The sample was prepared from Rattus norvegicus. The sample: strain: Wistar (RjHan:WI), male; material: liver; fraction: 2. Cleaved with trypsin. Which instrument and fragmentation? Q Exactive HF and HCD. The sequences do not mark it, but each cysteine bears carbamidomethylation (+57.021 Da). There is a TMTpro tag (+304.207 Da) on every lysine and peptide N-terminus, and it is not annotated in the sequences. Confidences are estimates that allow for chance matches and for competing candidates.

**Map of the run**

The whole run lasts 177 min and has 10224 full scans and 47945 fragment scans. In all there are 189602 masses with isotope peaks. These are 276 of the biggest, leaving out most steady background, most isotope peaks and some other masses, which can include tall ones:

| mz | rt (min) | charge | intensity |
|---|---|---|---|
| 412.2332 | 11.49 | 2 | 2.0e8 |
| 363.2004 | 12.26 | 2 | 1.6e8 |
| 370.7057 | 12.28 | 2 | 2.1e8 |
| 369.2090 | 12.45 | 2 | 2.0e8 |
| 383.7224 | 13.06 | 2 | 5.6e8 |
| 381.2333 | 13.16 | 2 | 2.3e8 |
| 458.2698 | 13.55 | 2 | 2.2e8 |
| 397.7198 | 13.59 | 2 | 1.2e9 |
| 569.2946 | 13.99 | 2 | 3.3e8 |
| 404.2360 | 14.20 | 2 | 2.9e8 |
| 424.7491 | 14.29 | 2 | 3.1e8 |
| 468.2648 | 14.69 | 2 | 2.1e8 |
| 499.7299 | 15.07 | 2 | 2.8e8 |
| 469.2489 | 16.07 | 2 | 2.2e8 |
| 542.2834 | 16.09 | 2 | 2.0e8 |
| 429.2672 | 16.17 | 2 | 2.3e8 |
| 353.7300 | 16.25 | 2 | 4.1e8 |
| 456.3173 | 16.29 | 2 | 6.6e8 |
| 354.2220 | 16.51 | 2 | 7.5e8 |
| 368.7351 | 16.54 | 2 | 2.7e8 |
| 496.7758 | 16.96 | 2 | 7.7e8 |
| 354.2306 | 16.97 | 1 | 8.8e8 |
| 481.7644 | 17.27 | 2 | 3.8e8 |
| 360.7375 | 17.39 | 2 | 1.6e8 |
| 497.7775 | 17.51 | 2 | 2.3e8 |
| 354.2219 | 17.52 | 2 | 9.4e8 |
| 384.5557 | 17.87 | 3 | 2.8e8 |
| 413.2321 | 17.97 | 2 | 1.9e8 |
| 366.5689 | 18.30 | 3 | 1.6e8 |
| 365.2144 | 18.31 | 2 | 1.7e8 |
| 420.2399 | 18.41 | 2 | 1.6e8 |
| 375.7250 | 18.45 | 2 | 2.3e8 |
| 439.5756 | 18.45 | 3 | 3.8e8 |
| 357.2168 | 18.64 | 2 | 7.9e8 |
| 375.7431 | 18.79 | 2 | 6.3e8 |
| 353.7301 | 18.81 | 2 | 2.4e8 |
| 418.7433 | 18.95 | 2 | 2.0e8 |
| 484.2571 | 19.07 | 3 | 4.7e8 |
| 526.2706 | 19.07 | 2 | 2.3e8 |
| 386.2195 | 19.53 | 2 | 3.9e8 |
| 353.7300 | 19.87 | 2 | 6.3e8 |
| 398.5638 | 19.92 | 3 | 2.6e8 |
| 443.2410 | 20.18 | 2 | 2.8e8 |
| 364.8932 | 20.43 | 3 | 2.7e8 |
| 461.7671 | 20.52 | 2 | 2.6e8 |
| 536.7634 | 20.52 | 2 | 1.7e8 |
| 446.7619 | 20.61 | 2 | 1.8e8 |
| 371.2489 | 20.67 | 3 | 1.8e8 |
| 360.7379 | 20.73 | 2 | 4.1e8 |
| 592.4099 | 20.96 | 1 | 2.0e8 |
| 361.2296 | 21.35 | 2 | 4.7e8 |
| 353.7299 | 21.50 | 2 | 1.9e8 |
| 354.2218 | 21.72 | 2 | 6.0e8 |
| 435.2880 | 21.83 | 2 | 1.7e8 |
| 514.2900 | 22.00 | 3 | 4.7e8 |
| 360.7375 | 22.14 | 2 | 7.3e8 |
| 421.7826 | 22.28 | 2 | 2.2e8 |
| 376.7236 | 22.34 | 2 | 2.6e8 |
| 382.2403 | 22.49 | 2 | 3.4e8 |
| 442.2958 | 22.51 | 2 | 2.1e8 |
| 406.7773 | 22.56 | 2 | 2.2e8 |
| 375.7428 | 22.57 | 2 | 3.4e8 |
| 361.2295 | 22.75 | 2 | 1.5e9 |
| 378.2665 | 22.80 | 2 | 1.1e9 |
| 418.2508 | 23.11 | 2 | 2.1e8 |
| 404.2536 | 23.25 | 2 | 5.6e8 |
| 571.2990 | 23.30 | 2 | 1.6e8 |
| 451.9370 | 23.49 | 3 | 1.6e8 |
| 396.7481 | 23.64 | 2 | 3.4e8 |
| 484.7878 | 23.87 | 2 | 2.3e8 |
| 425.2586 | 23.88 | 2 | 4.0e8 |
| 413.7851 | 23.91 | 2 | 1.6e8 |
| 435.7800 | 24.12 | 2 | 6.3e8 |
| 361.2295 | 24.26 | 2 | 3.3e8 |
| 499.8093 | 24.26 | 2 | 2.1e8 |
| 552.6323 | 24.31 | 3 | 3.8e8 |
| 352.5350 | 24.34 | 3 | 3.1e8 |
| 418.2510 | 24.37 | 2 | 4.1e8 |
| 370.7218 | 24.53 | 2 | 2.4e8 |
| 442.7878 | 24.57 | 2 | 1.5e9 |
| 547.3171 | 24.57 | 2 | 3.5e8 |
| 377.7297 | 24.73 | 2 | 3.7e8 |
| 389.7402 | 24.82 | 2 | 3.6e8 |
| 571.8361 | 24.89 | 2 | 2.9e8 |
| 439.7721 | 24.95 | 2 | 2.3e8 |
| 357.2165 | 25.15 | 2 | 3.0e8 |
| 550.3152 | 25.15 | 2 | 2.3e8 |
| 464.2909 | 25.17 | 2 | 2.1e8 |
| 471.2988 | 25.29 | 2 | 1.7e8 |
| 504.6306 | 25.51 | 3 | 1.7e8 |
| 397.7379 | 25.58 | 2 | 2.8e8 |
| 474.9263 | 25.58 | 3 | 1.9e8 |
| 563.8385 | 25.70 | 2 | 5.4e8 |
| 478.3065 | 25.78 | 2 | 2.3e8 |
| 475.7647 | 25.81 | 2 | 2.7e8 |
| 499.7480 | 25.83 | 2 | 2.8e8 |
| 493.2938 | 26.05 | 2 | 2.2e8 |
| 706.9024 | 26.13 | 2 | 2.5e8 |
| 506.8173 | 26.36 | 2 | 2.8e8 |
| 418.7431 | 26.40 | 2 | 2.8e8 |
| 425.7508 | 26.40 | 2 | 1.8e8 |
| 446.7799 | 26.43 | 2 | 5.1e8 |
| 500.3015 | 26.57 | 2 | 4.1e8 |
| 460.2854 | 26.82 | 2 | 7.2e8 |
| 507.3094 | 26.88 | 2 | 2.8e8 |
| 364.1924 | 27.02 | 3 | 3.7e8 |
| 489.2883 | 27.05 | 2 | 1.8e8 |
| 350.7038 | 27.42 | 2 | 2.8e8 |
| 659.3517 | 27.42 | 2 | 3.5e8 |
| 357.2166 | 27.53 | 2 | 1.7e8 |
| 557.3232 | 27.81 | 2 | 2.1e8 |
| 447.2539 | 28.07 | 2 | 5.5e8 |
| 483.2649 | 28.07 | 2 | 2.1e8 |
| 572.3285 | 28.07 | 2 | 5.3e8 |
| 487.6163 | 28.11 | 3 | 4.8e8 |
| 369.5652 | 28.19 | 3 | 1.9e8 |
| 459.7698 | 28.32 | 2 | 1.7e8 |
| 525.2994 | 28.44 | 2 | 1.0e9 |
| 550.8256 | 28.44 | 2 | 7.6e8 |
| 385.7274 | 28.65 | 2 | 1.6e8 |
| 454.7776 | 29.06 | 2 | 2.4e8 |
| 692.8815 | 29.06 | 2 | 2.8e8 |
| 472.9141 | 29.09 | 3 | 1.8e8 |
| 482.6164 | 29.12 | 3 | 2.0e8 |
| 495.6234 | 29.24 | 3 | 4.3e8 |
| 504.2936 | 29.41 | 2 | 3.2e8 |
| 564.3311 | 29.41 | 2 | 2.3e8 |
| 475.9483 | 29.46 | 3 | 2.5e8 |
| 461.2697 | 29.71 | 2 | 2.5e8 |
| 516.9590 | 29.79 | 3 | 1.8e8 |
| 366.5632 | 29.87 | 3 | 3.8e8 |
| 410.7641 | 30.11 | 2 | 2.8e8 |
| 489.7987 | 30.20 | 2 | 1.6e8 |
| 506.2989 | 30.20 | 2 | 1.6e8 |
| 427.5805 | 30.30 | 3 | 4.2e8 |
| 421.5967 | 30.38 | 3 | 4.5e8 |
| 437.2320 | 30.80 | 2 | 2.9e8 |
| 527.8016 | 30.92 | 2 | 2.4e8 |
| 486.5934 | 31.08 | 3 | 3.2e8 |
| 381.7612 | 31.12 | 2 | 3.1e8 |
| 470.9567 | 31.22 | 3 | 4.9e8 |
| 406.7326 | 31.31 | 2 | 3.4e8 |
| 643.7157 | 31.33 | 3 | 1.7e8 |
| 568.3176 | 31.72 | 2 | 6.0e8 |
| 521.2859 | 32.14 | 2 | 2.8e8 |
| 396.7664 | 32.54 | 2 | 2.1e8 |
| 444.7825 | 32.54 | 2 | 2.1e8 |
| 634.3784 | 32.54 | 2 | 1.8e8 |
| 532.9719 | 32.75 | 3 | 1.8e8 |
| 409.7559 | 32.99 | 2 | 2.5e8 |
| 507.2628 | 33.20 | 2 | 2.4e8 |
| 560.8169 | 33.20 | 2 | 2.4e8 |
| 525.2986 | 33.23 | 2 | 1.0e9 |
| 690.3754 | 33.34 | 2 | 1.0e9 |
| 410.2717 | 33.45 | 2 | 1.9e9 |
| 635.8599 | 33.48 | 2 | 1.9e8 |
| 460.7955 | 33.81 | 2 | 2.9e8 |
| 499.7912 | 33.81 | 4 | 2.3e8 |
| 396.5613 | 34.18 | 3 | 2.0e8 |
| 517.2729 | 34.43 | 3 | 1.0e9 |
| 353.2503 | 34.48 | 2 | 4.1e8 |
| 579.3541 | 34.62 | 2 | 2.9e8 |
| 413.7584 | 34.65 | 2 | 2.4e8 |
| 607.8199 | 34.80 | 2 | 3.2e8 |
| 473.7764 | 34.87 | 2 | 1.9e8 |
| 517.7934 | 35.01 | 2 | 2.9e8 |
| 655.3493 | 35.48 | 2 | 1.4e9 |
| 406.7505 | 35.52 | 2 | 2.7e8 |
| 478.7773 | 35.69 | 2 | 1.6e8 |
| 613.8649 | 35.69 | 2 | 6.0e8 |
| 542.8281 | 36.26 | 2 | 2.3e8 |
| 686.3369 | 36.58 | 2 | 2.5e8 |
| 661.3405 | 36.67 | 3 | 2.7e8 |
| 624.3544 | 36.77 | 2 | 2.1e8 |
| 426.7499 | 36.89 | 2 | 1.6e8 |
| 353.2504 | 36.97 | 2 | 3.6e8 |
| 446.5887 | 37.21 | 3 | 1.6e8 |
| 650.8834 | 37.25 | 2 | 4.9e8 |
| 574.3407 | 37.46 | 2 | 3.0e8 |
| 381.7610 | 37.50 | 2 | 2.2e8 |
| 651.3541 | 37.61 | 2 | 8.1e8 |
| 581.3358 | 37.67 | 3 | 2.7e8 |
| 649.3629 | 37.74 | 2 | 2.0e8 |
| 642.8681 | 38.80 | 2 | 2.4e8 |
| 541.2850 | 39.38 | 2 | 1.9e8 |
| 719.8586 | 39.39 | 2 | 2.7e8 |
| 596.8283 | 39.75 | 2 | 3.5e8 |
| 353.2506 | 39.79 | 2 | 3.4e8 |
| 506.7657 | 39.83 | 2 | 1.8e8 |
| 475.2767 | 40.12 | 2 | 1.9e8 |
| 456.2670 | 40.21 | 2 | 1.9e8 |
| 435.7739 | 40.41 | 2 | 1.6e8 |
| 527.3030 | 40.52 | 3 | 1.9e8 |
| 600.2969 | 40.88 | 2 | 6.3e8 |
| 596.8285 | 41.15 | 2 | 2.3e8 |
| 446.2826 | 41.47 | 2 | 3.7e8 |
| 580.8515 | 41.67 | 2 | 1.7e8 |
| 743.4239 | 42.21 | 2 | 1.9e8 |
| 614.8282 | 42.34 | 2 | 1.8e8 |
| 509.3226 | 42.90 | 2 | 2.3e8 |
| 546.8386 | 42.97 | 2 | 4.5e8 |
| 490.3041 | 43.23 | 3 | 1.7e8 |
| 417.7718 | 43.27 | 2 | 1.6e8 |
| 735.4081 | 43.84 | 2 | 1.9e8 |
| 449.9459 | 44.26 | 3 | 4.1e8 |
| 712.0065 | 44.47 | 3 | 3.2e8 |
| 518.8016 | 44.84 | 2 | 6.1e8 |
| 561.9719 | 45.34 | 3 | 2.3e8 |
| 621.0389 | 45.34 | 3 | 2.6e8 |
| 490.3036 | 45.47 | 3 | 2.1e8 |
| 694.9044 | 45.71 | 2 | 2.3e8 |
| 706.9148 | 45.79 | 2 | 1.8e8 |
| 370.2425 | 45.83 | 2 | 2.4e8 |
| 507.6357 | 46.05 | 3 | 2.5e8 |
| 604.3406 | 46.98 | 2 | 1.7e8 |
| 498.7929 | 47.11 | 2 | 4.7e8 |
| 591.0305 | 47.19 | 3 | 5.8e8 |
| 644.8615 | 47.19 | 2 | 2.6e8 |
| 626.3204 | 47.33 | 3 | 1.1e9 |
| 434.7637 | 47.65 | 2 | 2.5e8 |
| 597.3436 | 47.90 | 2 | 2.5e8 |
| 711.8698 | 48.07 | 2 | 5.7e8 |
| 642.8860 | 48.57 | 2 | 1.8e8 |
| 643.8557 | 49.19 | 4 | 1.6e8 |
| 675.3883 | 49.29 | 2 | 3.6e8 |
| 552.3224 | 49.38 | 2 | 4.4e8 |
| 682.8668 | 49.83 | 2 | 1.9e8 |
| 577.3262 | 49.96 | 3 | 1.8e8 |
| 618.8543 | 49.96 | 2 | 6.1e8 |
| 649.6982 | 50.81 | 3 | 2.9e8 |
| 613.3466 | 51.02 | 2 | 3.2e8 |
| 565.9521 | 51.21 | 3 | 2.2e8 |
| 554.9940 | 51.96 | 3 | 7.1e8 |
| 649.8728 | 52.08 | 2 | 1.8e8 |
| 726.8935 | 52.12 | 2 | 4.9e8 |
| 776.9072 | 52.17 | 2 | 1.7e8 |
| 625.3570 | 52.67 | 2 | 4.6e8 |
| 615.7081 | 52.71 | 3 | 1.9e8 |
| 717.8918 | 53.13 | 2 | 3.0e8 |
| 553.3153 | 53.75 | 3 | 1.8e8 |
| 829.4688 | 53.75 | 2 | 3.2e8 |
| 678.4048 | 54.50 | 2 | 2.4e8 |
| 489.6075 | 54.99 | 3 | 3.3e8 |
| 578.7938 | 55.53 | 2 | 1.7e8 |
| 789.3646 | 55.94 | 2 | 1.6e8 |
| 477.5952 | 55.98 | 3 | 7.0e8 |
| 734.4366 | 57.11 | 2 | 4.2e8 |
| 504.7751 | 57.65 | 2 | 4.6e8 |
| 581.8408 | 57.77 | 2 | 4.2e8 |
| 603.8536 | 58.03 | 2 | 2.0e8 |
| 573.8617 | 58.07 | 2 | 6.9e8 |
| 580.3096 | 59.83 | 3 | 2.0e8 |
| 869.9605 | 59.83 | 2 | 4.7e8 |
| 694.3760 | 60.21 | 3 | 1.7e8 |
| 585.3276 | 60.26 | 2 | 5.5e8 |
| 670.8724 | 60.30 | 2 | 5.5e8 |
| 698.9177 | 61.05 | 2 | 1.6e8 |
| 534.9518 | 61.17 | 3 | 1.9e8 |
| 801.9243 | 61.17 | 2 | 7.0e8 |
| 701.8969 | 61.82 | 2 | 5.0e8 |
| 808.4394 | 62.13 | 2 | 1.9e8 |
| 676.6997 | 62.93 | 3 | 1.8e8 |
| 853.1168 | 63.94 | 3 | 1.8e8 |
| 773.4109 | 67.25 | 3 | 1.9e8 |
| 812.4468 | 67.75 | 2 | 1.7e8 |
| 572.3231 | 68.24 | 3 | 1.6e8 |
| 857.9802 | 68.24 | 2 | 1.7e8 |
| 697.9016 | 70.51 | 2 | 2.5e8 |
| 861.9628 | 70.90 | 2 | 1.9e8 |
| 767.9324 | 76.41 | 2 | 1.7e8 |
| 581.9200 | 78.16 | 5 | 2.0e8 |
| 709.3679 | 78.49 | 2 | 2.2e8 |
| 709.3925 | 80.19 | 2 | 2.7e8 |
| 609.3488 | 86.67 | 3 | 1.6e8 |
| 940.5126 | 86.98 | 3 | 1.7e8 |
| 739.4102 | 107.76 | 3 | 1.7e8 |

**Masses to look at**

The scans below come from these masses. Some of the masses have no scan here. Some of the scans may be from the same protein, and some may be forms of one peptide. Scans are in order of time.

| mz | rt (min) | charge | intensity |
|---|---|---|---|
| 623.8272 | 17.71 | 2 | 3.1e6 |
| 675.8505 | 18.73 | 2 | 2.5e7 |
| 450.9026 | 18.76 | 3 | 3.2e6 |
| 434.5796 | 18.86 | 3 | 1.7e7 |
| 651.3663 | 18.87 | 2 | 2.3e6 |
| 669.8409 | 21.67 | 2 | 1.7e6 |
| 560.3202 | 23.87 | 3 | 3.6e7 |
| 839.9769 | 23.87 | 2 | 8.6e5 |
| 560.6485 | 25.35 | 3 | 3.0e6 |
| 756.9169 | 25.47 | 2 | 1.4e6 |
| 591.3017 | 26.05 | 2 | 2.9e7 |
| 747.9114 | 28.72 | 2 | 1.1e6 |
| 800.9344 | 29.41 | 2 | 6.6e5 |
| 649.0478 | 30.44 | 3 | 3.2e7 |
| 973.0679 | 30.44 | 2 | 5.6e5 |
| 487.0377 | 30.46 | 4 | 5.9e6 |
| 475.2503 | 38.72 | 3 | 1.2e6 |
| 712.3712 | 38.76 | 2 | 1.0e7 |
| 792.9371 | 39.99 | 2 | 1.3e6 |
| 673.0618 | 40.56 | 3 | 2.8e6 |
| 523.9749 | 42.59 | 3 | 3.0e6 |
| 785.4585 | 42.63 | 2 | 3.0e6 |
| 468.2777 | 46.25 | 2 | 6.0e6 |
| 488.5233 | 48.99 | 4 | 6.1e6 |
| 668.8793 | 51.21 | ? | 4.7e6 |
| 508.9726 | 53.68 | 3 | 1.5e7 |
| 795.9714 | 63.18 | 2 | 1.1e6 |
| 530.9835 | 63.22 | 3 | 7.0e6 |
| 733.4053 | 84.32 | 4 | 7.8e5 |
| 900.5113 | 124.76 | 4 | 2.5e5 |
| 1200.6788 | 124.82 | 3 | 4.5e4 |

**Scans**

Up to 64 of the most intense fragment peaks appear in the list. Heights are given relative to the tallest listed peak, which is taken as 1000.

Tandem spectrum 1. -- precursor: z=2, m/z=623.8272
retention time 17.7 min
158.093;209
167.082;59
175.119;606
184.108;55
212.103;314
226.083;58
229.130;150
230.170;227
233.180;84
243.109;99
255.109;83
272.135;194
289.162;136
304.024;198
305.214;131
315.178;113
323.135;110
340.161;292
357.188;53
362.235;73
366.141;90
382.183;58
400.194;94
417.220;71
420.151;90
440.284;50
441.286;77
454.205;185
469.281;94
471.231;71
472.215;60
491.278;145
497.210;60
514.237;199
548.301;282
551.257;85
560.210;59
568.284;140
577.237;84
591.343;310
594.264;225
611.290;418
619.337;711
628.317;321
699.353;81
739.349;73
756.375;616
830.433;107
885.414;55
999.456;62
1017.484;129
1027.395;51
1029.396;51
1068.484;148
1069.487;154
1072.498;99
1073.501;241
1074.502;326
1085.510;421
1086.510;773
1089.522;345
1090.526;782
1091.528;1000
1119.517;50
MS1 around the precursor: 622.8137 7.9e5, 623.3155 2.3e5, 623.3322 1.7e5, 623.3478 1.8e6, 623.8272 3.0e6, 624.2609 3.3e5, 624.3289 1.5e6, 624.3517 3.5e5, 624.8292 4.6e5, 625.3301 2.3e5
Proposed peptide: GEGAPNQNR [very high, 99%]
Source protein: Ribosome-binding protein 1 (Rrbp1, F1M853)
Peak annotations: 619.337 b4+; 756.375 y7+; 175.119 y1+; 611.290 y5-NH3+; 628.317 y5+; 591.343 a4+; 340.161 int PNQ; 548.301 b3+; 158.093 y1-NH3+; 514.237 y4-NH3+; 272.135 y2-NH3+; 454.205 int PNQN; 491.278 b2+; 289.162 y2+; 305.214 cleaved tag; 830.433 b6+; 400.194 y3-NH3+; 699.353 y6+; 362.235 b1+; 739.349 y7-NH3+; 417.220 y3+; 885.414 y8+

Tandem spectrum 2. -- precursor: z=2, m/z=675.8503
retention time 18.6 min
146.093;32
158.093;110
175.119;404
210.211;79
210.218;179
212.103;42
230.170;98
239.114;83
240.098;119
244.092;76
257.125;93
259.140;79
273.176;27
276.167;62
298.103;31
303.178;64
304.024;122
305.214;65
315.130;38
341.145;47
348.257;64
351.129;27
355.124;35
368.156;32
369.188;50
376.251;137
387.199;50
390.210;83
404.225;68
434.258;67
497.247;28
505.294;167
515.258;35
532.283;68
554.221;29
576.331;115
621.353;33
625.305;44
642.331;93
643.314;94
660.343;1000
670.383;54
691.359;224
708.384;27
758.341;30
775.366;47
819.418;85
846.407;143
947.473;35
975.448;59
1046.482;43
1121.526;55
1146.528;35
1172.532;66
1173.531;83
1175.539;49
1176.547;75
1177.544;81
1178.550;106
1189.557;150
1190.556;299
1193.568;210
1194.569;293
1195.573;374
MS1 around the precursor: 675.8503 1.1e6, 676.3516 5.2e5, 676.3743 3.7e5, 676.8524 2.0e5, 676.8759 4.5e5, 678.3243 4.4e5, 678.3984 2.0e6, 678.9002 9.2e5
Proposed peptide: AEADQQQTR [very high, 99%]
Source protein: Ribosome-binding protein 1 (Rrbp1, F1M853)
Peak annotations: 660.343 y5+; 175.119 y1+; 691.359 b4+; 505.294 b2+; 846.407 y7+; 376.251 b1+; 576.331 b3+; 158.093 y1-NH3+; 643.314 y5-NH3+; 257.125 int QQ; 642.331 y5-H2O+; 819.418 b5+; 259.140 y2-NH3+; 244.092 int DQ; 404.225 y3+; 532.283 y4+; 305.214 cleaved tag; 348.257 a1+; 276.167 y2+; 975.448 y8+; 387.199 y3-NH3+; 775.366 y6+; 315.130 int ADQ; 515.258 y4-NH3+; 947.473 b6+; 758.341 y6-NH3+

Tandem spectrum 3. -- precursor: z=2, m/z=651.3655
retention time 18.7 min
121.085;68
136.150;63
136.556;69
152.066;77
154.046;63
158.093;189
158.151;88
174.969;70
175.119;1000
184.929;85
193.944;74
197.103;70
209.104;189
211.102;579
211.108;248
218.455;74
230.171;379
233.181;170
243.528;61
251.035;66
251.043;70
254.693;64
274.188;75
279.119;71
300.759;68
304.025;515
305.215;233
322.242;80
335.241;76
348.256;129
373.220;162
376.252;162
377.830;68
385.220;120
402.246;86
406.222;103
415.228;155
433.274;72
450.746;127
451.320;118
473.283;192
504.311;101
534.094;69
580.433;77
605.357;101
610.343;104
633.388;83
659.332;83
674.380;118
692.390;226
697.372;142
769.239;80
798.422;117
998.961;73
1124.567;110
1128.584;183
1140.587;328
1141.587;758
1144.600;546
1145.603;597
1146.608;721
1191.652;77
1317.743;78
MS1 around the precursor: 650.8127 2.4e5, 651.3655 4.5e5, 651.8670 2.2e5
Proposed peptide: AQTSHANLR [very high, 99%]
Source protein: Ribosome-binding protein 1 (Rrbp1, F1M853)
Peak annotations: 175.119 y1+; 305.215 cleaved tag; 692.390 b4+; 473.283 y4+; 158.093 y1-NH3+; 376.252 b1+; 415.228 b5++; 697.372 y6+; 348.256 a1+; 450.746 b6++; 385.220 y3-NH3+; 674.380 b4-H2O+; 798.422 y7+; 610.343 y5+; 406.222 b5-H2O++; 605.357 b3+; 504.311 b2+; 402.246 y3+

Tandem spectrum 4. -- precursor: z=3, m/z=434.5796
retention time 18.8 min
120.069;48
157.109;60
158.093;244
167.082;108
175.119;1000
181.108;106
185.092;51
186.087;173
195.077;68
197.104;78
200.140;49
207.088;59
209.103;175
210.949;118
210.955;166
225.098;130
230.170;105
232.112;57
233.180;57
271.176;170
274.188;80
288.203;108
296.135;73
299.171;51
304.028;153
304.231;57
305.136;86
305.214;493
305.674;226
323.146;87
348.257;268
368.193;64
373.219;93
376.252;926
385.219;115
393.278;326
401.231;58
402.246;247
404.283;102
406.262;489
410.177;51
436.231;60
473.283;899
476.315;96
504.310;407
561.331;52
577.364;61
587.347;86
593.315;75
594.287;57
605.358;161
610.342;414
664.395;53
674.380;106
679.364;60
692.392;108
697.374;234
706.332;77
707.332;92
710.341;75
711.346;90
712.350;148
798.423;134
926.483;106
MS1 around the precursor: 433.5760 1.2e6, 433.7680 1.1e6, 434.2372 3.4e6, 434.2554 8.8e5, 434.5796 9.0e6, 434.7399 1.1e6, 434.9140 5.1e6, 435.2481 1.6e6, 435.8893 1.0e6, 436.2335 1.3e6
The same neutral mass as scan 3, in a different charge state and at about the same time. The peaks in common include scan 3's b3+, b4+, y1+, y3+, y4+, y5+, y6+ and y7+.
Proposed peptide: AQTSHANLR [very high, 99%]
Source protein: Ribosome-binding protein 1 (Rrbp1, F1M853)
Peak annotations: 175.119 y1+; 376.252 b1+; 473.283 y4+; 305.214 cleaved tag; 610.342 y5+; 504.310 b2+; 348.257 a1+; 402.246 y3+; 158.093 y1-NH3+; 697.374 y6+; 305.674 y5++; 209.103 int HA; 186.087 int AN; 271.176 y2-NH3+; 605.358 b3+; 798.423 y7+; 225.098 int SH; 385.219 y3-NH3+; 288.203 y2+; 692.392 b4+; 181.108 int HA-CO; 674.380 b4-H2O+; 926.483 y8+; 476.315 a2+; 323.146 int HAN; 587.347 b3-H2O+; 197.104 int SH-CO; 593.315 y5-NH3+; 296.135 int SHA; 577.364 a3+; 157.109 y1-H2O+; 436.231 int HANL; 679.364 y6-H2O+; 207.088 int SH-H2O; 664.395 a4+; 410.177 int SHAN; 299.171 int ANL

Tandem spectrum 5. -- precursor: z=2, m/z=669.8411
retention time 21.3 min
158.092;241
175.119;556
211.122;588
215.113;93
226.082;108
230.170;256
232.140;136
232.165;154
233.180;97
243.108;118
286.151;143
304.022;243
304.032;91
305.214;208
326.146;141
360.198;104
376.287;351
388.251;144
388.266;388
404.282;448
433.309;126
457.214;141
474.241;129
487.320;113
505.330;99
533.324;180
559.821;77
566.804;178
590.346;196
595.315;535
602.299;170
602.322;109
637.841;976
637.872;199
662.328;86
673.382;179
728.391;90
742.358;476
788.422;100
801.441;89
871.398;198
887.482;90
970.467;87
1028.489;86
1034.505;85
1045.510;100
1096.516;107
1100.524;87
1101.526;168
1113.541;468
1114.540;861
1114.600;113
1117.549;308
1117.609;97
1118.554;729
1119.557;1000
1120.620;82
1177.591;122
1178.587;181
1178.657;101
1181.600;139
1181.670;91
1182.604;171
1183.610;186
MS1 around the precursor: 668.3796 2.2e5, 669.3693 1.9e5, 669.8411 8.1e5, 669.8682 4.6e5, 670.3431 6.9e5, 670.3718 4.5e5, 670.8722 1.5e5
Proposed peptide: VEGM(ox)QNQGR [very high, 99%]
Source protein: Ribosome-binding protein 1 (Rrbp1, F1M853)
Peak annotations: 637.841 parent-CH4SO++; 175.119 y1+; 742.358 y7-CH4SO+; 404.282 b1+; 376.287 a1+; 158.092 y1-NH3+; 305.214 cleaved tag; 871.398 y8-CH4SO+; 590.346 b3+; 533.324 b2+; 673.382 b4-CH4SO+; 602.299 y5+; 457.214 y4-NH3+; 232.140 y2+; 474.241 y4+; 360.198 y3+; 505.330 a2+; 215.113 y2-NH3+; 801.441 b5-CH4SO+

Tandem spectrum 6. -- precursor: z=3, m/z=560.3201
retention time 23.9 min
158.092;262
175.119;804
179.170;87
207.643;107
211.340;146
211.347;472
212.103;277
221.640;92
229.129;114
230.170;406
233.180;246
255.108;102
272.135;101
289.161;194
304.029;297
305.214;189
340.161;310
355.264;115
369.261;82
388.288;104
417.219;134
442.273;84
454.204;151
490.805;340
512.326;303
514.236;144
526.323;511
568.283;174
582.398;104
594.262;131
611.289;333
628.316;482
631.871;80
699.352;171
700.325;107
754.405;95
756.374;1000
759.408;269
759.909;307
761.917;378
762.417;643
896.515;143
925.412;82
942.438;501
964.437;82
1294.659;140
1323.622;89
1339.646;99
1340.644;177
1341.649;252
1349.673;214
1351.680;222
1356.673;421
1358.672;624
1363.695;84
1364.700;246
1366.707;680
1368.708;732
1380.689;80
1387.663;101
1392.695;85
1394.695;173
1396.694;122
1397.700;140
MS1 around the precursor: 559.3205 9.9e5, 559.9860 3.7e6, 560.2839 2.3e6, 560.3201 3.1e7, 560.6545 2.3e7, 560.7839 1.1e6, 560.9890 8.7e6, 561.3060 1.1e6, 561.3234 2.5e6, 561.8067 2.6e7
Relative to scan 1, the neutral mass is about 432.30 Da heavier. Recurring here: that scan's y1+, y2+, y3+, y5+, y6+ and y7+.
Proposed peptide: KGEGAPNQNR [very high, 99%]
Source protein: Ribosome-binding protein 1 (Rrbp1, F1M853)
Peak annotations: 756.374 y7+; 175.119 y1+; 526.323 b5++; 942.438 y9+; 628.316 y5+; 490.805 b4++; 611.289 y5-NH3+; 340.161 int PNQ; 158.092 y1-NH3+; 289.161 y2+; 305.214 cleaved tag; 699.352 y6+; 454.204 int PNQN; 514.236 y4-NH3+; 417.219 y3+; 272.135 y2-NH3+; 925.412 y9-NH3+; 369.261 b1++; 631.871 b7++

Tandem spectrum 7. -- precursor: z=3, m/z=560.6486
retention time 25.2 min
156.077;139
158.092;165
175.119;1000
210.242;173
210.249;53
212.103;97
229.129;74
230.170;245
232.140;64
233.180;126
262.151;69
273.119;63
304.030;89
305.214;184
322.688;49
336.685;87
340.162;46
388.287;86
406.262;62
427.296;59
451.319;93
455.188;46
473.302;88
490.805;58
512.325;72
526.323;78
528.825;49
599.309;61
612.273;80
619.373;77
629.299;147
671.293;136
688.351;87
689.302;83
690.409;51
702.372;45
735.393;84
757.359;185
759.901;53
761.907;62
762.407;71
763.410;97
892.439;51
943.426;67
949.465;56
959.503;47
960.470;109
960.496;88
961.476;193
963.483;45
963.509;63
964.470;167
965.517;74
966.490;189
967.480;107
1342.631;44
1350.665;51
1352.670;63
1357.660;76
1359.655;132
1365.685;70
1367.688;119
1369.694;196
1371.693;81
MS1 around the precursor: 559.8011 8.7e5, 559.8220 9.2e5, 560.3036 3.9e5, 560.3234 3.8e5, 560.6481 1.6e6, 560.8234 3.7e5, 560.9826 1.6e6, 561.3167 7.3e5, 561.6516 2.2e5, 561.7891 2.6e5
Compared with scan 6, the neutral mass is about 0.99 Da heavier. Recurring here: scan 6's b4++, b5++ and y1+. Shifted by that mass: scan 6's y5+ to 629.299, y7+ to 757.359, y9+ to 943.426.
Proposed peptide: KGEGAPNQN(deam)R [very high, 98%]
Source protein: Ribosome-binding protein 1 (Rrbp1, F1M853)
Peak annotations: 175.119 y1+; 757.359 y7+; 305.214 cleaved tag; 158.092 y1-NH3+; 629.299 y5+; 612.273 y5-NH3+; 526.323 b5++; 943.426 y9+; 273.119 y2-NH3+; 490.805 b4++; 455.188 int PNQN(deam); 340.162 int PNQ

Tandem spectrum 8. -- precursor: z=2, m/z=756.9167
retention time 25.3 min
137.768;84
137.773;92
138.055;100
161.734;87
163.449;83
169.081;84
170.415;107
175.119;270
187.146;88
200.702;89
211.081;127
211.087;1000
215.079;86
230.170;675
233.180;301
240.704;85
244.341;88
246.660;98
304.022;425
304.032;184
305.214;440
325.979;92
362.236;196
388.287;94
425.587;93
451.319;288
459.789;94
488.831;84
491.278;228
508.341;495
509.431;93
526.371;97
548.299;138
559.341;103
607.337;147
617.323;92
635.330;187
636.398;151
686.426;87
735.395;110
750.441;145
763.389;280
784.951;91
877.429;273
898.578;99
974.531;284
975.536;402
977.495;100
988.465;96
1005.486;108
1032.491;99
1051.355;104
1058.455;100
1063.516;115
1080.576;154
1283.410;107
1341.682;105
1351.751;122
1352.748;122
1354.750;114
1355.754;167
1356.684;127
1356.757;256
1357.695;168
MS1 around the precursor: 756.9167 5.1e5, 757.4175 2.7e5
Proposed peptide: GEGSQNQGK [very high, 99%]
Source protein: Ribosome-binding protein 1 (Rrbp1, F1M853)
Peak annotations: 508.341 y2+; 305.214 cleaved tag; 451.319 y1+; 763.389 b5+; 877.429 b6+; 491.278 b2+; 362.236 b1+; 635.330 b4+; 636.398 y3+; 607.337 a4+; 750.441 y4+; 548.299 b3+; 735.395 a5+; 1005.486 b7+; 977.495 a7+; 988.465 b7-NH3+; 617.323 b4-H2O+

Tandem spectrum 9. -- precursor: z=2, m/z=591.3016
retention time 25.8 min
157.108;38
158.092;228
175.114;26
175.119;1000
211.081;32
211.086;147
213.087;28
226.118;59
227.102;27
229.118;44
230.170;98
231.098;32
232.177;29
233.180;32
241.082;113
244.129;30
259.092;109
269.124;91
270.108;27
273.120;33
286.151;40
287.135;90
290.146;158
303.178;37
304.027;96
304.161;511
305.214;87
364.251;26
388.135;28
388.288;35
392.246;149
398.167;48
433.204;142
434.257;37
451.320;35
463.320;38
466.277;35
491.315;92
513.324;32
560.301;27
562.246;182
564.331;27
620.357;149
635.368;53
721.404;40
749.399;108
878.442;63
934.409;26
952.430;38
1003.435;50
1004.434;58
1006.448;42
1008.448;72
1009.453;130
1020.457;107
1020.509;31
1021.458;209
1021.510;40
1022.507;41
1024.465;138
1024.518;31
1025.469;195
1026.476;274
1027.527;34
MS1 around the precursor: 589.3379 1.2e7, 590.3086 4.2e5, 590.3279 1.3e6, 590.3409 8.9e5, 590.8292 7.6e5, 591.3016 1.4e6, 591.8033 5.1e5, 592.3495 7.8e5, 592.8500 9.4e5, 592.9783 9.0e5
Proposed peptide: SVEEEER [very high, 99%]
Source protein: Ribosome-binding protein 1 (Rrbp1, F1M853)
Peak annotations: 175.119 y1+; 304.161 y2+; 158.092 y1-NH3+; 562.246 y4+; 392.246 b1+; 620.357 b3+; 433.204 y3+; 241.082 int EE-H2O; 259.092 int EE; 749.399 b4+; 491.315 b2+; 287.135 y2-NH3+; 305.214 cleaved tag; 878.442 b5+; 229.118 int VE; 721.404 a4+; 286.151 y2-H2O+; 157.108 y1-H2O+; 463.320 a2+; 231.098 int EE-CO; 388.135 int EEE; 364.251 a1+

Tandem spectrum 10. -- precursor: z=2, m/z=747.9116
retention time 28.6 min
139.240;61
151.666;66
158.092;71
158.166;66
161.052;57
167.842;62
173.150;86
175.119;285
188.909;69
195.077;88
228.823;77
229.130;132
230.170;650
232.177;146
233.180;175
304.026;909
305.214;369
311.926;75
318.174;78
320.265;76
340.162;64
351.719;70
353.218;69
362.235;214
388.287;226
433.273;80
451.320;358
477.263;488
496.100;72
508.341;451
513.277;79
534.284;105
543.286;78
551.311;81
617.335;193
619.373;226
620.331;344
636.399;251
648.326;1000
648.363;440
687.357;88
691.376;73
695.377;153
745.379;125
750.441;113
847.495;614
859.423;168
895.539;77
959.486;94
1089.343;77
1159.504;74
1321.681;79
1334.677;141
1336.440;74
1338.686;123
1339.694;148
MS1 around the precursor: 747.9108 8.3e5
Proposed peptide: GDGNPNQGK [very high, 99%]
Source protein: Ribosome-binding protein 1 (Rrbp1, F1M853)
Peak annotations: 648.326 b4+; 847.495 y5+; 477.263 b2+; 508.341 y2+; 305.214 cleaved tag; 451.320 y1+; 620.331 a4+; 636.399 y3+; 619.373 y3-NH3+; 362.235 b1+; 859.423 b6+; 745.379 b5+; 750.441 y4+; 534.284 b3+; 340.162 int PNQ

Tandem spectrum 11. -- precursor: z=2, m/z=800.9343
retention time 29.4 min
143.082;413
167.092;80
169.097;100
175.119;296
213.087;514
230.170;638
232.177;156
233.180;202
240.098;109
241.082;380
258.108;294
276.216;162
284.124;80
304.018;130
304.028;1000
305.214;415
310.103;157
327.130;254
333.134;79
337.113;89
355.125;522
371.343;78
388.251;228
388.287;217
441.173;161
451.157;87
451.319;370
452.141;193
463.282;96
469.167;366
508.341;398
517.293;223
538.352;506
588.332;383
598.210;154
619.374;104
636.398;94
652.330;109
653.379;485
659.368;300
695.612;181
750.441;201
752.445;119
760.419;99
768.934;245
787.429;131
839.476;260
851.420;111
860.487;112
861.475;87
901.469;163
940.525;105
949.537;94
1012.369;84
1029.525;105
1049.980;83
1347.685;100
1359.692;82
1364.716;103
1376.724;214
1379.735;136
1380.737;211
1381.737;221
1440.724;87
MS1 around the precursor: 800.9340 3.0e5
Proposed peptide: M(ox)EAAQNQGK [high, 90%]
Source protein: Ribosome-binding protein 1 (Rrbp1, F1M853)
Peak annotations: 305.214 cleaved tag; 508.341 y2+; 588.332 b3-CH4SO+; 451.319 y1+; 659.368 b4-CH4SO+; 768.934 parent-CH4SO++; 517.293 b2-CH4SO+; 750.441 y4+; 901.469 b6-CH4SO+; 787.429 b5-CH4SO+; 851.420 b5+; 652.330 b3+; 1029.525 b7-CH4SO+; 619.374 y3-NH3+; 636.398 y3+; 949.537 y6+; 861.475 y5-NH3+

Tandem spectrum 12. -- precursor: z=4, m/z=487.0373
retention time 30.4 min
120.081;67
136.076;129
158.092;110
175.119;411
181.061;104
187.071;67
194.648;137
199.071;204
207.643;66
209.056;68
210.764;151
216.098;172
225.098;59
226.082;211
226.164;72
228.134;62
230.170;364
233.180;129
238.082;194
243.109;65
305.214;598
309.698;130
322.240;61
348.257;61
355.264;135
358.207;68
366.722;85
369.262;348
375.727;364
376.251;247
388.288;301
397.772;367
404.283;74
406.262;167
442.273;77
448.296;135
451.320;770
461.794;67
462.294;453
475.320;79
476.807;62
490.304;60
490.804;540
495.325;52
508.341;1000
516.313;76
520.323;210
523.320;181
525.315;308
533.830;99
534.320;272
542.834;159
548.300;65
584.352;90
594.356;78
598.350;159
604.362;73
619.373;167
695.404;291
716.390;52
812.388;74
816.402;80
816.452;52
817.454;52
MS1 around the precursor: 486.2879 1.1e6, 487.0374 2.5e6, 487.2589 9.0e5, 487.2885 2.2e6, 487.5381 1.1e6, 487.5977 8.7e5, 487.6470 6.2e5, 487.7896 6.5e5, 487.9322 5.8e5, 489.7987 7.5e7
Proposed peptide: KGEGSQNQGK [very high, 99%]
Source protein: Ribosome-binding protein 1 (Rrbp1, F1M853)
Peak annotations: 508.341 y2+; 451.320 y1+; 305.214 cleaved tag; 490.804 b4++; 462.294 b3++; 397.772 b2++; 375.727 y4++; 369.262 b1++; 525.315 b5-H2O++; 534.320 b5++; 216.098 int SQ; 619.373 y3-NH3+; 598.350 b6++; 226.164 y1++; 187.071 int GE; 243.109 int QN

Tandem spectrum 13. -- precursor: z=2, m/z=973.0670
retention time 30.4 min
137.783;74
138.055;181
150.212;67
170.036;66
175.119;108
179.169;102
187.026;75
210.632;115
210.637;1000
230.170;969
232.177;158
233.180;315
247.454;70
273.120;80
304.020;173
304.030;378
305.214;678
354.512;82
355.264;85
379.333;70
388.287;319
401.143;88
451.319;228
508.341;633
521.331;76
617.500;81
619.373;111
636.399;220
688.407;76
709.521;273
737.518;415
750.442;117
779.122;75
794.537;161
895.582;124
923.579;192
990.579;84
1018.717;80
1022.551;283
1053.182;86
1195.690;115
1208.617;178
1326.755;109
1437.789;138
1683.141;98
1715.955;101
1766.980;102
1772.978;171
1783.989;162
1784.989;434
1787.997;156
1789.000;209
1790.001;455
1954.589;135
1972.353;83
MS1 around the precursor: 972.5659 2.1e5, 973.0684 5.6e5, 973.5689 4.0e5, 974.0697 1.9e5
Compared with scan 8, the neutral mass is about 432.30 Da heavier. Recurring here: that scan's y1+, y2+, y3+ and y4+. Shifted by that mass: scan 8's b1+ to 794.537 (b2+ here), b2+ to 923.579 (b3+ here), b5+ to 1195.690 (b6+ here), b7+ to 1437.789 (b8+ here).
Proposed peptide: KGEGSQNQGK [very high, 99%]
Source protein: Ribosome-binding protein 1 (Rrbp1, F1M853)
Peak annotations: 305.214 cleaved tag; 508.341 y2+; 737.518 b1+; 1022.551 y7+; 709.521 a1+; 451.319 y1+; 636.399 y3+; 923.579 b3+; 1208.617 y9+; 794.537 b2+; 1437.789 b8+; 895.582 a3+; 750.442 y4+; 1195.690 b6+; 619.373 y3-NH3+; 273.120 int GSQ

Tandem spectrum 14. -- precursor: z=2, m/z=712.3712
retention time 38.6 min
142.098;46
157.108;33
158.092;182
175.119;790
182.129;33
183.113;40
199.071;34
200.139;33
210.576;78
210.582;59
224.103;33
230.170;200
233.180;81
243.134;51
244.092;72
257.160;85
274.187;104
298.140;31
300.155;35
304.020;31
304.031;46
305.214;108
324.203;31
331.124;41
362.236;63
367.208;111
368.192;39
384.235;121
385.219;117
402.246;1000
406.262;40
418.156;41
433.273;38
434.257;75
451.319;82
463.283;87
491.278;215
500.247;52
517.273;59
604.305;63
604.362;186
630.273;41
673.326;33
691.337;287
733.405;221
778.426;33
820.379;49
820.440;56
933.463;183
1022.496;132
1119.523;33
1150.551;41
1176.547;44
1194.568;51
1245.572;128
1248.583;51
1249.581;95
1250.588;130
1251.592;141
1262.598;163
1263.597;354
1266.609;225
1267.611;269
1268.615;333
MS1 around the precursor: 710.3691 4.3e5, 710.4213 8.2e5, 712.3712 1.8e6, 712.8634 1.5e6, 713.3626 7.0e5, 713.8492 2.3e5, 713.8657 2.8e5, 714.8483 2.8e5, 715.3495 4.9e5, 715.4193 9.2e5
Proposed peptide: GELESSDQVR [very high, 99%]
Source protein: Ribosome-binding protein 1 (Rrbp1, F1M853)
Peak annotations: 402.246 y3+; 175.119 y1+; 691.337 y6+; 733.405 b4+; 491.278 b2+; 604.362 b3+; 933.463 y8+; 158.092 y1-NH3+; 1022.496 b7+; 384.235 y3-H2O+; 385.219 y3-NH3+; 305.214 cleaved tag; 274.187 y2+; 463.283 a2+; 257.160 y2-NH3+; 244.092 int DQ; 362.236 b1+; 604.305 y5+; 517.273 y4+; 820.440 b5+; 500.247 y4-NH3+; 243.134 int EL; 820.379 y7+; 1150.551 b8+; 331.124 int SDQ; 418.156 int SSDQ; 157.108 y1-H2O+; 673.326 y6-H2O+

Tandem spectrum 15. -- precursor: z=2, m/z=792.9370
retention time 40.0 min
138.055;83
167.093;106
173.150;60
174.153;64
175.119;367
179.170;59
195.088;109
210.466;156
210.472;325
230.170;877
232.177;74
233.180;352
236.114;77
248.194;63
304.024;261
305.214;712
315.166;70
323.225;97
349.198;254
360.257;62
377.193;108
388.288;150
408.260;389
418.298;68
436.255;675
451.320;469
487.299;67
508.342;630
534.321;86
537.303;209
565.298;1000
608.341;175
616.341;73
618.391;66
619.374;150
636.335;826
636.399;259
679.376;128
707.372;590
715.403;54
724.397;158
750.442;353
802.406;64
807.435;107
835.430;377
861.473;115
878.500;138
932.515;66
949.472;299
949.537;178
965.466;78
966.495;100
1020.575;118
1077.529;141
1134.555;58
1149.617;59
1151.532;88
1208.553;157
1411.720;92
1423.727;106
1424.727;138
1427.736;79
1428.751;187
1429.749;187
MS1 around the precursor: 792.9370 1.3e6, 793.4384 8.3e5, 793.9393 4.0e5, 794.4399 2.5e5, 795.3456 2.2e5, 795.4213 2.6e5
Against scan 11, the neutral mass is about 15.99 Da lighter. Shared peaks include that scan's y1+, y2+, y3+, y4+ and y6+. Moved by the same mass: scan 11's b3+ to 636.335, b5+ to 835.430.
Proposed peptide: MEAAQNQGK [very high, 99%]
Source protein: Ribosome-binding protein 1 (Rrbp1, F1M853)
Peak annotations: 565.298 b2+; 636.335 b3+; 305.214 cleaved tag; 436.255 b1+; 508.342 y2+; 707.372 b4+; 451.320 y1+; 408.260 a1+; 835.430 b5+; 750.442 y4+; 949.472 b6+; 636.399 y3+; 537.303 a2+; 949.537 y6+; 608.341 a3+; 619.374 y3-NH3+; 1077.529 b7+; 878.500 y5+; 679.376 a4+; 1020.575 y7+; 861.473 y5-NH3+; 807.435 a5+; 932.515 y6-NH3+; 618.391 y3-H2O+; 1149.617 y8+; 1134.555 b8+

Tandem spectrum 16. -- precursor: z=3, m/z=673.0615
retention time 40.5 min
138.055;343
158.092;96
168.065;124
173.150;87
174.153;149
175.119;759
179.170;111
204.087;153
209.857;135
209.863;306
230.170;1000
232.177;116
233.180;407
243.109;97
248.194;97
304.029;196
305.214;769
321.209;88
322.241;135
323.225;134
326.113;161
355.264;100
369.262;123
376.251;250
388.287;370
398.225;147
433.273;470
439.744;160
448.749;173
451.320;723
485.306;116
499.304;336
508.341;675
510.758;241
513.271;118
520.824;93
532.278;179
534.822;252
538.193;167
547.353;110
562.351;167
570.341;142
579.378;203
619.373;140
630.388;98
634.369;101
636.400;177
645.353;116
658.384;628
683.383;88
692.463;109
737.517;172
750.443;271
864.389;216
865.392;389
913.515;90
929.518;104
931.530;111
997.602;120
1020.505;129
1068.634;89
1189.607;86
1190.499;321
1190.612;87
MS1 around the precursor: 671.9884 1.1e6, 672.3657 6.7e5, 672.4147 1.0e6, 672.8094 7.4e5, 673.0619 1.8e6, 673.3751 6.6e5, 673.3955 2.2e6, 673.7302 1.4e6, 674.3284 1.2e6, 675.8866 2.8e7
Compared with scan 15, this peptide measures about 432.30 Da heavier. Shared peaks include scan 15's y1+, y2+, y3+ and y4+. Moved by the same mass: that scan's b2+ to 997.602 (b3+ here), b3+ to 1068.634 (b4+ here).
Proposed peptide: KMEAAQNQGK [very high, 99%]
Source protein: Ribosome-binding protein 1 (Rrbp1, F1M853)
Peak annotations: 305.214 cleaved tag; 451.320 y1+; 508.341 y2+; 499.304 b3++; 750.443 y4+; 534.822 b4++; 636.400 y3+; 737.517 b1+; 570.341 b5++; 619.373 y3-NH3+; 369.262 b1++; 997.602 b3+; 634.369 b6++; 1068.634 b4+

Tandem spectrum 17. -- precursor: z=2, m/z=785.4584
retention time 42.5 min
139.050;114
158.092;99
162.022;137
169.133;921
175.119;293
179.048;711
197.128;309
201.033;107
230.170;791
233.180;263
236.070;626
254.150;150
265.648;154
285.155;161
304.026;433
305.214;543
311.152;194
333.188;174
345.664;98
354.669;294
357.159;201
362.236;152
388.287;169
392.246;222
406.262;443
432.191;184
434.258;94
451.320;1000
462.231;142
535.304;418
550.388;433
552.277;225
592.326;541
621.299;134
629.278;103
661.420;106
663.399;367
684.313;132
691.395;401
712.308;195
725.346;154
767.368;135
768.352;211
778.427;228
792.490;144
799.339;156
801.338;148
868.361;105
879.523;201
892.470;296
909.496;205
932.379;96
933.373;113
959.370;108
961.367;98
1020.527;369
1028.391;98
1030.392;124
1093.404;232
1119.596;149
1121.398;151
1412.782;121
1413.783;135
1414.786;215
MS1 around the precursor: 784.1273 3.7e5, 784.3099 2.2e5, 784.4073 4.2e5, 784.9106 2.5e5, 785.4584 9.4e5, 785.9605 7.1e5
Proposed peptide: TEGVSNQVK [very high, 99%]
Source protein: Ribosome-binding protein 1 (Rrbp1, F1M853)
Peak annotations: 451.320 y1+; 305.214 cleaved tag; 592.326 b3+; 406.262 b1+; 550.388 y2+; 535.304 b2+; 691.395 b4+; 1020.527 b7+; 663.399 a4+; 892.470 b6+; 778.427 b5+; 879.523 y5+; 1119.596 b8+; 792.490 y4+; 661.420 y3-NH3+

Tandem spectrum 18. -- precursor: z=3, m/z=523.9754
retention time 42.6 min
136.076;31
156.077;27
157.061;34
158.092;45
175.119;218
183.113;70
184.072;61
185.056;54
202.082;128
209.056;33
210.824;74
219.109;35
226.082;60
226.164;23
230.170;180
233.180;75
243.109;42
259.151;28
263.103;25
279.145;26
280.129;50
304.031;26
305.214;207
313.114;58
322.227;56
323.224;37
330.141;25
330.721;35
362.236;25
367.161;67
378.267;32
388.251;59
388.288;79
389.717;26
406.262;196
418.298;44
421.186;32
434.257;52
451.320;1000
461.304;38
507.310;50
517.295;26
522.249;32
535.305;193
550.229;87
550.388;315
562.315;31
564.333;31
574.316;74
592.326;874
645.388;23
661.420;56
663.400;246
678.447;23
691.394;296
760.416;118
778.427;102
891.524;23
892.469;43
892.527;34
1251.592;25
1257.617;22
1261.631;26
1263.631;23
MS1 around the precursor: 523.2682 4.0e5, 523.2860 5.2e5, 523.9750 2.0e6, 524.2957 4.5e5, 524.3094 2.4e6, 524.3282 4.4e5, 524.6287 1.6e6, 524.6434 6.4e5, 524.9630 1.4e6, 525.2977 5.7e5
Same neutral mass as scan 17, at another charge and at about the same time. Recurring here: that scan's b1+, b2+, b3+, b4+, b5+, b6+, y1+ and y2+.
Proposed peptide: TEGVSNQVK [very high, 99%]
Source protein: Ribosome-binding protein 1 (Rrbp1, F1M853)
Peak annotations: 451.320 y1+; 592.326 b3+; 550.388 y2+; 691.394 b4+; 663.400 a4+; 305.214 cleaved tag; 406.262 b1+; 535.305 b2+; 202.082 int SN; 760.416 b5-H2O+; 778.427 b5+; 574.316 b3-H2O+; 184.072 int SN-H2O; 661.420 y3-NH3+; 507.310 a2+; 892.469 b6+; 243.109 int NQ; 378.267 a1+; 564.333 a3+; 517.295 b2-H2O+; 330.141 int SNQ; 226.164 y1++; 678.447 y3+

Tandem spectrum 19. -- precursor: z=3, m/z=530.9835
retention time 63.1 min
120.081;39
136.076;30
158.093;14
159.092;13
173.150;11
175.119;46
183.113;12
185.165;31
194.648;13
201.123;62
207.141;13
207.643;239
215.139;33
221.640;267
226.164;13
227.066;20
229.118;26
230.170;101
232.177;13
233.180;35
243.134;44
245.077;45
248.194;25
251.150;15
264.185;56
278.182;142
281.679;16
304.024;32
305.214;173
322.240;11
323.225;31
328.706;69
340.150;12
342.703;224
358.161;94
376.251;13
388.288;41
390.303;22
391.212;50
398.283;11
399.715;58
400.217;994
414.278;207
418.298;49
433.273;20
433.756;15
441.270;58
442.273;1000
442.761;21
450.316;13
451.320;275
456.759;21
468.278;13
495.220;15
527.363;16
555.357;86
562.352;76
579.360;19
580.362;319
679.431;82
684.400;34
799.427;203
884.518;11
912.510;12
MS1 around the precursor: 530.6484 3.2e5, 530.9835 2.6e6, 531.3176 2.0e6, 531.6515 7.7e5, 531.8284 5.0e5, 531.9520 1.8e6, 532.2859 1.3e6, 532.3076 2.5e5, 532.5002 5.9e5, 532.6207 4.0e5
Proposed peptide: HLEDLVEK [very high, 99%]
Source protein: Ribosome-binding protein 1 (Rrbp1, F1M853)
Peak annotations: 442.273 b1+; 400.217 b4++; 580.362 y2+; 451.320 y1+; 221.640 b1++; 342.703 b3++; 414.278 a1+; 799.427 b4+; 305.214 cleaved tag; 278.182 b2++; 358.161 int LED; 555.357 b2+; 679.431 y3+; 562.352 y2-H2O+; 201.123 int DL-CO; 391.212 b4-H2O++; 245.077 int ED; 243.134 int LE; 684.400 b3+; 215.139 int LE-CO; 229.118 int DL; 456.759 b5++; 227.066 int ED-H2O; 527.363 a2+; 281.679 y2-H2O++; 226.164 y1++; 340.150 int LED-H2O; 912.510 b5+; 884.518 a5+

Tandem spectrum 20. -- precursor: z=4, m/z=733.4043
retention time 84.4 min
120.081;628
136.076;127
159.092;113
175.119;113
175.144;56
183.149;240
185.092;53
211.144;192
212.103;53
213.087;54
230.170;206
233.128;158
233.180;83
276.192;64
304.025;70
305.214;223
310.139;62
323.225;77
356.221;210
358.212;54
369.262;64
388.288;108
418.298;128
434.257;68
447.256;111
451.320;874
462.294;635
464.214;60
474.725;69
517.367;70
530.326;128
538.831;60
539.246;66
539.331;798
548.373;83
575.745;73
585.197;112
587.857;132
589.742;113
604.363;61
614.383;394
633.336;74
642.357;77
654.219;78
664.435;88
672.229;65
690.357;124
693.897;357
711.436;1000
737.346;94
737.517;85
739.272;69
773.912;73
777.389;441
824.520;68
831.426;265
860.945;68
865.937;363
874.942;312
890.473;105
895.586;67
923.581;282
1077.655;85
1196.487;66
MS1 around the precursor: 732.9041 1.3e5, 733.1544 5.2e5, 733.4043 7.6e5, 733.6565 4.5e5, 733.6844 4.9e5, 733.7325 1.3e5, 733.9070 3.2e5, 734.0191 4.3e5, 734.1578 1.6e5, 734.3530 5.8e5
Proposed peptide: KGEPGPPDCDSPLFLPYK with an M+1 precursor [very high, 99%]
Source protein: Ribosome-binding protein 1 (Rrbp1, F1M853)
Peak annotations: 711.436 y3+; 451.320 y1+; 539.331 b5++; 462.294 b3++; 120.081 imm F; 614.383 y2+; 865.937 b11-H2O++; 693.897 b8++; 874.942 b11++; 923.581 b3+; 831.426 b10++; 183.149 int PL-CO; 305.214 cleaved tag; 356.221 y3++; 211.144 int PL; 587.857 b6++; 530.326 b5-H2O++; 136.076 imm Y; 585.197 int PPDCD; 737.517 b1+; 1077.655 b5+; 773.912 b9++; 824.520 y4+; 895.586 a3+; 672.229 int PPDCDS; 369.262 b1++; 310.139 int PPD; 464.214 int PGPPD; 213.087 int PD; 358.212 int PLF; 185.092 int SP

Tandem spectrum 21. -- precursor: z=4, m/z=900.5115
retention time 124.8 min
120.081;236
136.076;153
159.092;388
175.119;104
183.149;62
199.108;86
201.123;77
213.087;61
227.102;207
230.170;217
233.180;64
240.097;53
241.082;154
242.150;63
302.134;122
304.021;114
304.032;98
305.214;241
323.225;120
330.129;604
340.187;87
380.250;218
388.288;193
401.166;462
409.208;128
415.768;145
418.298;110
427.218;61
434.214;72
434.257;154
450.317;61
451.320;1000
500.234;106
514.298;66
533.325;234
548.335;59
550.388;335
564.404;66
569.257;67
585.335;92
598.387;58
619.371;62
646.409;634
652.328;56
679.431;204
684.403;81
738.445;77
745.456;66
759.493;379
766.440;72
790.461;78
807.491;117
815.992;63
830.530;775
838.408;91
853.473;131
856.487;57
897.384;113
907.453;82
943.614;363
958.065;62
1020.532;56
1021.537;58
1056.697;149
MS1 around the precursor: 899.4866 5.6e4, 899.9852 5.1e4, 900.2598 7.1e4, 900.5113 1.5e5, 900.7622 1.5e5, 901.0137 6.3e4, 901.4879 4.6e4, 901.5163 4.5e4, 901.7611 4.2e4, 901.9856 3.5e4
Proposed peptide: EVLLALLPELSIPAHQNYADWLQEVK with an M+1 precursor [high, 90%]
Source protein: Ribosome-binding protein 1 (Rrbp1, F1M853)
Peak annotations: 451.320 y1+; 830.530 b5+; 646.409 b3+; 159.092 imm W; 759.493 b4+; 943.614 b6+; 550.388 y2+; 305.214 cleaved tag; 533.325 b2+; 227.102 int PE; 679.431 y3+; 434.257 b1+; 136.076 imm Y; 1056.697 b7+; 807.491 y4+; 340.187 int LPE; 199.108 int PE-CO; 790.461 y4-NH3+; 201.123 int LS; 434.214 int PAHQ; 242.150 int LQ; 427.218 int PELS

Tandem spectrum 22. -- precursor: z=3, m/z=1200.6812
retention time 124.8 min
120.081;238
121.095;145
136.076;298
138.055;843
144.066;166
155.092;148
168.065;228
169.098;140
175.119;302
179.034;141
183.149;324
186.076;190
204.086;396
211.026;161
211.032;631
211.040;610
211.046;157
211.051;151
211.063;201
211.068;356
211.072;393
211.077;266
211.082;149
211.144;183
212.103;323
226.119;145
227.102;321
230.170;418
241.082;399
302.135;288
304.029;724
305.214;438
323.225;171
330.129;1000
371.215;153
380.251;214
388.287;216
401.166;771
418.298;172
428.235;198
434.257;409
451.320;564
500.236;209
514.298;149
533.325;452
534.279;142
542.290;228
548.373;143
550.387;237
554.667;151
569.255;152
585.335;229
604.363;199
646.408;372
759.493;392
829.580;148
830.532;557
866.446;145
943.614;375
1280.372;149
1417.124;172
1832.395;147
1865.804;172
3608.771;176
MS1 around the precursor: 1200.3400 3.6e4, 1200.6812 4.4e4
Proposed peptide: EVLLALLPELSIPAHQNYADWLQEVK with an M+2 precursor [high, 90%]
Source protein: Ribosome-binding protein 1 (Rrbp1, F1M853)
Peak annotations: 451.320 y1+; 830.532 b5+; 533.325 b2+; 305.214 cleaved tag; 434.257 b1+; 759.493 b4+; 943.614 b6+; 646.408 b3+; 136.076 imm Y; 550.387 y2+

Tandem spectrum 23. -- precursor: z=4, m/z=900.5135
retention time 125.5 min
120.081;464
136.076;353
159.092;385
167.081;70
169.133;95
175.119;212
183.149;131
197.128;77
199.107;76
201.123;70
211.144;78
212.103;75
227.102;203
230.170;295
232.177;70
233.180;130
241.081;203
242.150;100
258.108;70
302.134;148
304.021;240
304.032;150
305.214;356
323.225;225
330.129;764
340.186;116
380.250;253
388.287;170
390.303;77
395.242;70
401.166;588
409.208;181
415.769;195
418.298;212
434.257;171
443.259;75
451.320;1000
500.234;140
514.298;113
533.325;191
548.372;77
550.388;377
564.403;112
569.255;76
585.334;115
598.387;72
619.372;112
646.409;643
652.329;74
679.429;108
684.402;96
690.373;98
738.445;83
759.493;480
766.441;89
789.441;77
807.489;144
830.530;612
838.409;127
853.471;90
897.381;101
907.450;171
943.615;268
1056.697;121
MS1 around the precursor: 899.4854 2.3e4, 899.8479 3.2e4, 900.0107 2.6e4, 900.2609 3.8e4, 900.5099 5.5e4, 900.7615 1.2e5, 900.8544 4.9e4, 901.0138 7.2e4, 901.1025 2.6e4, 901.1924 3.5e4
Proposed peptide: EVLLALLPELSIPAHQNYADWLQEVK with an M+1 precursor [high, 90%]
Source protein: Ribosome-binding protein 1 (Rrbp1, F1M853)
Peak annotations: 451.320 y1+; 646.409 b3+; 830.530 b5+; 759.493 b4+; 159.092 imm W; 550.388 y2+; 305.214 cleaved tag; 136.076 imm Y; 943.615 b6+; 533.325 b2+; 434.257 b1+; 807.489 y4+; 1056.697 b7+; 340.186 int LPE; 679.429 y3+; 395.242 y4-H2O++

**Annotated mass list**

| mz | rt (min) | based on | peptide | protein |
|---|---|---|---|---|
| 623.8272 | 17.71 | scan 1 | GEGAPNQNR | Rrbp1 |
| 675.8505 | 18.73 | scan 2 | AEADQQQTR | Rrbp1 |
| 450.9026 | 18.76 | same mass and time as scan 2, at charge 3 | AEADQQQTR | Rrbp1 |
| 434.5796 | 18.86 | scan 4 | AQTSHANLR | Rrbp1 |
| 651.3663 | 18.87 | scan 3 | AQTSHANLR | Rrbp1 |
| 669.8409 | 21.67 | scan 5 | VEGM(ox)QNQGR | Rrbp1 |
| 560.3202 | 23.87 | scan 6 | KGEGAPNQNR | Rrbp1 |
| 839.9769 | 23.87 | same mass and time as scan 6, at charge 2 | KGEGAPNQNR | Rrbp1 |
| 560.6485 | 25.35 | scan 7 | KGEGAPNQN(deam)R | Rrbp1 |
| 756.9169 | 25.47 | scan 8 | GEGSQNQGK | Rrbp1 |
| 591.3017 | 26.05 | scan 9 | SVEEEER | Rrbp1 |
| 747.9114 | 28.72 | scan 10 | GDGNPNQGK | Rrbp1 |
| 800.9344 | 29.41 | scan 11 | M(ox)EAAQNQGK | Rrbp1 |
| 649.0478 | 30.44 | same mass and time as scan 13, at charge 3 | KGEGSQNQGK | Rrbp1 |
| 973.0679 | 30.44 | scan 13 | KGEGSQNQGK | Rrbp1 |
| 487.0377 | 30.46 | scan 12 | KGEGSQNQGK | Rrbp1 |
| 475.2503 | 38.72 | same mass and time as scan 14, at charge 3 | GELESSDQVR | Rrbp1 |
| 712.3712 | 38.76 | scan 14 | GELESSDQVR | Rrbp1 |
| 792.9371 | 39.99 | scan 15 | MEAAQNQGK | Rrbp1 |
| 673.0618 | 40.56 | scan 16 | KMEAAQNQGK | Rrbp1 |
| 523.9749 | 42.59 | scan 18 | TEGVSNQVK | Rrbp1 |
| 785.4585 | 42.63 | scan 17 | TEGVSNQVK | Rrbp1 |
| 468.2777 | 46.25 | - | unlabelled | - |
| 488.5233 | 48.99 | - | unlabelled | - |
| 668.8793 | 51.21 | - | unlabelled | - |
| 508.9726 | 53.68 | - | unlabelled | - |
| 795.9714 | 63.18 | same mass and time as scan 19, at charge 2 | HLEDLVEK | Rrbp1 |
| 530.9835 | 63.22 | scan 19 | HLEDLVEK | Rrbp1 |
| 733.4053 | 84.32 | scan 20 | KGEPGPPDCDSPLFLPYK with an M+1 precursor | Rrbp1 |
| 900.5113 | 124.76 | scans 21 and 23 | EVLLALLPELSIPAHQNYADWLQEVK with an M+1 precursor | Rrbp1 |
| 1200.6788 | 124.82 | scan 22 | EVLLALLPELSIPAHQNYADWLQEVK with an M+2 precursor | Rrbp1 |

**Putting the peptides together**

- Scans 1, 2, 3, 4, 5, 6, 7, 8, 9, 10, 11, 12, 13, 14, 15, 16, 17, 18, 19, 20, 21, 22 and 23: 16 peptides of Ribosome-binding protein 1 (Rrbp1, F1M853). These scans cover residues 522-530, 541-550, 561-570, 572-590, 602-610, 684-701, 944-952, 1027-1035, 1112-1137, 1195-1201, 1223-1230 and 1233-1242 of its 1453 residues.